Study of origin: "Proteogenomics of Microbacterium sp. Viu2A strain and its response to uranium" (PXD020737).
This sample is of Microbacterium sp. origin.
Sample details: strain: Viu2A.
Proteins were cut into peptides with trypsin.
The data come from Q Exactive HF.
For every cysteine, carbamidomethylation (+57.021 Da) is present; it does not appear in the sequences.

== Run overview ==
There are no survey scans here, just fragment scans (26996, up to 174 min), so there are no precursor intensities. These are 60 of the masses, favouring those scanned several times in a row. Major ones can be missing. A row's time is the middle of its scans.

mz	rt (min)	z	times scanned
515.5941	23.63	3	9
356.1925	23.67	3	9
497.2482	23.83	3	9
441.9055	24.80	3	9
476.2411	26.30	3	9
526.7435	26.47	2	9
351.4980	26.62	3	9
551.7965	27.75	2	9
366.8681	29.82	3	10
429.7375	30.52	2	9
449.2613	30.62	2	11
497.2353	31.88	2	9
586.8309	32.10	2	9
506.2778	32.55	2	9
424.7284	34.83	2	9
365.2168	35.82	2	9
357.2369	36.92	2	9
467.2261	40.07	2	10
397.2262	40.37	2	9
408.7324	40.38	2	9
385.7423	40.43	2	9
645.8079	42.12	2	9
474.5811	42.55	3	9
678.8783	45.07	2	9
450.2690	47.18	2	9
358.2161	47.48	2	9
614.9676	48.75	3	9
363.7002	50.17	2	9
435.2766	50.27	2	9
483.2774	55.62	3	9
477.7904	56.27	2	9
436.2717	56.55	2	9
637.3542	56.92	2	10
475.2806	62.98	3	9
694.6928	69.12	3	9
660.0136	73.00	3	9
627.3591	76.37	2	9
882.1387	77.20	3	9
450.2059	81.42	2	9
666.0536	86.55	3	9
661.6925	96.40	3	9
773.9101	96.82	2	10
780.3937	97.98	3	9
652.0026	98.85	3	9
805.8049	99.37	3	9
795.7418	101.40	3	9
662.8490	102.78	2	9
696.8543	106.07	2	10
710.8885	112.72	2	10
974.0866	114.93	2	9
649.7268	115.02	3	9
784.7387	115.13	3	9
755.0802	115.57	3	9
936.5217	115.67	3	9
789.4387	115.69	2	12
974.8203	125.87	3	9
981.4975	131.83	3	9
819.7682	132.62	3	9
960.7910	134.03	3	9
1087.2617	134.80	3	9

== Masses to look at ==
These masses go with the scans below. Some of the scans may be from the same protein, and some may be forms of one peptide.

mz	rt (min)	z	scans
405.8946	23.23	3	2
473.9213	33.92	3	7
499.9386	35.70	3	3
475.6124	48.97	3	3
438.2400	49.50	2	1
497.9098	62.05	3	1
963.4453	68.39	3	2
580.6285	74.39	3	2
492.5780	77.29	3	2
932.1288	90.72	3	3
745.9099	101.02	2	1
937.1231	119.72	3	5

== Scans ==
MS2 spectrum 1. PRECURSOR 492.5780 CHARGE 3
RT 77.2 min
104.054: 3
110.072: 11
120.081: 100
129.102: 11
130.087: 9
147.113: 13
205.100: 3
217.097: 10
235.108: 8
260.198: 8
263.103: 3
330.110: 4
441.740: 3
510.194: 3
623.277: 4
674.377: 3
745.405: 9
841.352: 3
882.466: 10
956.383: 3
Peaks accounted for: imm F at 120.081, y1 at 147.113, y1-H2O at 129.102, imm H at 110.072, y8 at 882.466, y7 at 745.405, y1-NH3 at 130.087, a2 at 235.108, y2 at 260.198, y6 at 674.377, b2 at 263.103, imm M at 104.054, y8²⁺ at 441.740
Top hit: FDTMVHAADDILK (confidence 99%)

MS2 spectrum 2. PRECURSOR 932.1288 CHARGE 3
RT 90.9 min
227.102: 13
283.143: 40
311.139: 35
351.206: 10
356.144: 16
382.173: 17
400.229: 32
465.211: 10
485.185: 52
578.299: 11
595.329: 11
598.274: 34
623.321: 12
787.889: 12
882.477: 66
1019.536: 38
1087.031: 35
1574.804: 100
Peaks accounted for: y15 at 1574.804, y9 at 882.477, int. PEEE at 485.185, a2 at 283.143, y10 at 1019.536, b2 at 311.139, int. PEEEI at 598.274, y4 at 400.229, b3 at 382.173, int. PEE at 356.144, int. PE at 227.102, y15²⁺ at 787.889, b6 at 623.321
Top hit: YFAAGLPEEEIPETIDHPQSGLPAGR (confidence 90%)

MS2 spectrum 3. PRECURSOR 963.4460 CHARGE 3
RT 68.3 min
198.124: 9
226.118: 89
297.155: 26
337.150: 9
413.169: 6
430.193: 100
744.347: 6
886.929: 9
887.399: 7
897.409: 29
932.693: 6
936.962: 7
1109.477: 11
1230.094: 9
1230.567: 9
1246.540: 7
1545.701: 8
Peaks accounted for: y4 at 430.193, int. PQ at 226.118, b8 at 897.409, b3 at 297.155, b10 at 1109.477, int. PQ-CO at 198.124, b17²⁺ at 886.929, b14 at 1545.701, b11 at 1246.540, y4-NH3 at 413.169
Top hit: APQRDEAEPDHEAVGIGVIDTEEPQAD (confidence 90%)

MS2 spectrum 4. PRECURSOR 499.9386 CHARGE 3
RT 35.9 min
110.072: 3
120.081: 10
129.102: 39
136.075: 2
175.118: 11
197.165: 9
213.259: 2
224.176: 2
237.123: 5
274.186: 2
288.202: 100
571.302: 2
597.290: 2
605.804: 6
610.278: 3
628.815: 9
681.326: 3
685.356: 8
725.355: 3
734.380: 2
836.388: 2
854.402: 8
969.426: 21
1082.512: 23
Peaks accounted for: y2 at 288.202, y1 at 175.118, y11²⁺ at 628.815, y12²⁺ at 685.356, b11²⁺ at 605.804, b2-H2O at 224.176, y10²⁺ at 571.302, b6-NH3 at 597.290
Top hit: KLDEAGVRPEDIR (confidence 90%)

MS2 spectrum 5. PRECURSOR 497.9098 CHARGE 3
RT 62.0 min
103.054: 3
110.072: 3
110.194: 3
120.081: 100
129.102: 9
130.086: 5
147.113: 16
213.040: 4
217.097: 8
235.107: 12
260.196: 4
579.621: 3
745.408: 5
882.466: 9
Relative to scan 1, this peptide measures about 16.00 Da heavier. The peaks in common include that scan's y1, y2, y7 and y8.
Peaks accounted for: imm F at 120.081, y1 at 147.113, a2 at 235.107, y8 at 882.466, y1-H2O at 129.102, y7 at 745.408, y1-NH3 at 130.086, y2 at 260.196, imm H at 110.072
Top hit: FDTM[Oxidation]VHAADDILK (confidence 90%)

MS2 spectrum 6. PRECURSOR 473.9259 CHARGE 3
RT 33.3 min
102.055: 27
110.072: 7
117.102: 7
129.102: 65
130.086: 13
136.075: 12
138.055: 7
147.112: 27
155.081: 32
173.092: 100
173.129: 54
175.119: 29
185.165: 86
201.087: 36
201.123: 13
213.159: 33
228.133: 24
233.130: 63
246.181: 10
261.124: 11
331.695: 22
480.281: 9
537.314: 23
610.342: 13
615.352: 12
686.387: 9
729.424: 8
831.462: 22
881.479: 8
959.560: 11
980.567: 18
Peaks accounted for: a2 at 173.092, y1-H2O at 129.102, b2 at 201.087, y1 at 147.112, imm E at 102.055, y7 at 831.462, y1-NH3 at 130.086, y10²⁺ at 610.342, imm Y at 136.075, y8 at 959.560, y2 at 246.181, y4 at 480.281, imm H at 110.072
Top hit: AEPYKTHLAYVK (confidence 99%)

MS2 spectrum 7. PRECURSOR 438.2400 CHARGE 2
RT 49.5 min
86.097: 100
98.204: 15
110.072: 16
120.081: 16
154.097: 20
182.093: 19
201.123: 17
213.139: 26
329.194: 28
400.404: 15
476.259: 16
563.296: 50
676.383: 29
Peaks accounted for: imm L/I at 86.097, y5 at 563.296, y6 at 676.383, y3 at 329.194, b2-H2O at 182.093, int. LS at 201.123, y4 at 476.259, imm F at 120.081
Top hit: QALSFPGR (confidence 99%)

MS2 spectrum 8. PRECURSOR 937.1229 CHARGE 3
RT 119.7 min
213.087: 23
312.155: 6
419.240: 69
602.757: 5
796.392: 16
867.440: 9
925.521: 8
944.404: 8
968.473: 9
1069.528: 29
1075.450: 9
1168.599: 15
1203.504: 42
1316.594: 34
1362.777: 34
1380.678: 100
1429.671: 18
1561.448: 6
Peaks accounted for: y12 at 1380.678, y3 at 419.240, b11 at 1203.504, b12 at 1316.594, y9 at 1069.528, int. PD at 213.087, b13 at 1429.671, y6 at 796.392, y10 at 1168.599, y7 at 867.440, b10 at 1075.450, y8 at 968.473, b9 at 944.404, int. PDV at 312.155
Top hit: GFASIHESDMQLIPDVTTAYVDPFR (confidence 90%)

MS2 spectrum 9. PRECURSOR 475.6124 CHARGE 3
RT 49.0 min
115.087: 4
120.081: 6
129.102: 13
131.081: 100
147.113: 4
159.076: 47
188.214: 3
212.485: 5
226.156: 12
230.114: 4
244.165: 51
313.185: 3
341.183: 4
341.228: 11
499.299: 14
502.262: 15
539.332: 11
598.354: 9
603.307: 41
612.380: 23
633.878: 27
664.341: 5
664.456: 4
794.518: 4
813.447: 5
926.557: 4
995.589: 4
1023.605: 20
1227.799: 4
Peaks accounted for: a2 at 131.081, y2 at 244.165, b2 at 159.076, y6 at 603.307, y12²⁺ at 633.878, b6 at 612.380, y5 at 502.262, b5 at 499.299, y1-H2O at 129.102, y2-H2O at 226.156, int. AIR at 341.228, y11²⁺ at 598.354, y8 at 813.447, b3 at 230.114, y3-NH3 at 341.183, y1 at 147.113
Top hit: SAAIRIPITGSNPK (confidence 99%)

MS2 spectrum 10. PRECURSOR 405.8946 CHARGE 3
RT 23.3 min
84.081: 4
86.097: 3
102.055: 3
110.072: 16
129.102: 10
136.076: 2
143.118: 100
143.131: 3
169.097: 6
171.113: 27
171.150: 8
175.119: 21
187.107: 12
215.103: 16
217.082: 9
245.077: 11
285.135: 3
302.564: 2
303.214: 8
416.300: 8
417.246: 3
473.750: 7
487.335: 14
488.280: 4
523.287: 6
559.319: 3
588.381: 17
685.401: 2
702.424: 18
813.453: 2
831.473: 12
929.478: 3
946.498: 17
Peaks accounted for: a2 at 143.118, b2 at 171.113, y1 at 175.119, y6 at 702.424, y8 at 946.498, y5 at 588.381, int. VD at 215.103, y4 at 487.335, int. VD-CO at 187.107, y7 at 831.473, int. DE at 245.077, int. DE-CO at 217.082, y3 at 416.300, y2 at 303.214, y8²⁺ at 473.750, y9²⁺ at 523.287, imm K-NH3 at 84.081, imm L/I at 86.097, imm E at 102.055, y8-NH3 at 929.478, y6-NH3 at 685.401, y7-H2O at 813.453
Top hit: AVVDENTAIKR (confidence 99%)

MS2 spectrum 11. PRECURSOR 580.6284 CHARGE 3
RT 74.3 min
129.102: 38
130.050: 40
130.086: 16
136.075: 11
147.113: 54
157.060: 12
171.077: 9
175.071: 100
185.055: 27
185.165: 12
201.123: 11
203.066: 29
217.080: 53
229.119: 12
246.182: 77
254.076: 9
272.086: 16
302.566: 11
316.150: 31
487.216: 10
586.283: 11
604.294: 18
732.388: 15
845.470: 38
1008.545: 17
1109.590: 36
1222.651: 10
Peaks accounted for: a2 at 175.071, y2 at 246.182, y1 at 147.113, int. SE at 217.080, y7 at 845.470, y1-H2O at 129.102, y9 at 1109.590, int. SEV at 316.150, b2 at 203.066, b2-H2O at 185.055, y5 at 604.294, y8 at 1008.545, y1-NH3 at 130.086, b3-H2O at 272.086, y6 at 732.388, int. EV at 229.119, int. EV-CO at 201.123, y5-H2O at 586.283, imm Y at 136.075, int. KEND at 487.216
Top hit: DSSEVLTYIKENDVK (confidence 99%)

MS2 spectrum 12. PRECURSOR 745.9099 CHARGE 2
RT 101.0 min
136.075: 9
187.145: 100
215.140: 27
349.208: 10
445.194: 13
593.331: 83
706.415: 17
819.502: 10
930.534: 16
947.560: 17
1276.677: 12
Peaks accounted for: a2 at 187.145, y5 at 593.331, b2 at 215.140, y6 at 706.415, y8 at 947.560, y8-NH3 at 930.534, b4 at 445.194, y11 at 1276.677, y7 at 819.502, y3 at 349.208
Top hit: TLDDVQLLPFTTK (confidence 99%)

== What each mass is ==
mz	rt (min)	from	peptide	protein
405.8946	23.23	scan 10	AVVDENTAIKR	prpB
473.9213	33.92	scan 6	AEPYKTHLAYVK	RNA polymerase-binding protein RbpA (A0ACD4BAJ0)
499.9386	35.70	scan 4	KLDEAGVRPEDIR	Phenylacetate-coenzyme A ligase (A0A4Y4B3Q9)
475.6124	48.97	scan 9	SAAIRIPITGSNPK	glnA
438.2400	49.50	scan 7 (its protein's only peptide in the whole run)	QALSFPGR	UDP-N-acetylglucosamine--N-acetylmuramyl-(Pentapeptide) pyrophosphoryl-undecaprenol N-acetylglucosamine transferase (A0ACD4BA64) (rests on one peptide)
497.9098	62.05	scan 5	FDTM[Oxidation]VHAADDILK	glnA
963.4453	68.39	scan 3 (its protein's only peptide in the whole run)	APQRDEAEPDHEAVGIGVIDTEEPQAD	Uncharacterized protein (A0A4Y4B8G3) (rests on one peptide)
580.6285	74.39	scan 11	DSSEVLTYIKENDVK	glnA
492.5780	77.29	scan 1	FDTMVHAADDILK	glnA
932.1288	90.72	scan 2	YFAAGLPEEEIPETIDHPQSGLPAGR	RNA polymerase-binding protein RbpA (A0ACD4BAJ0)
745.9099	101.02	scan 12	TLDDVQLLPFTTK	Phenylacetate-coenzyme A ligase (A0A4Y4B3Q9)
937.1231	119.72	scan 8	GFASIHESDMQLIPDVTTAYVDPFR	glnA

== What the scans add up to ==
- Scans 1, 5, 8, 9 and 11: 4 peptides of Type I glutamate--ammonia ligase (glnA, A0ACD4BAB0, Microbacterium maritypicum). These scans cover residues 4-18, 59-83, 228-240 and 344-357 of its 474 residues.
- Scans 2 and 6: 2 peptides of RNA polymerase-binding protein RbpA (NMQ05_07485, A0ACD4BAJ0, Microbacterium maritypicum). These scans cover residues 45-70 and 81-92 of its 117 residues.
- Scans 4 and 12: 2 peptides of Phenylacetate-coenzyme A ligase (MLI01_12730, A0A4Y4B3Q9, Microbacterium maritypicum). These scans cover residues 55-80 of its 441 residues.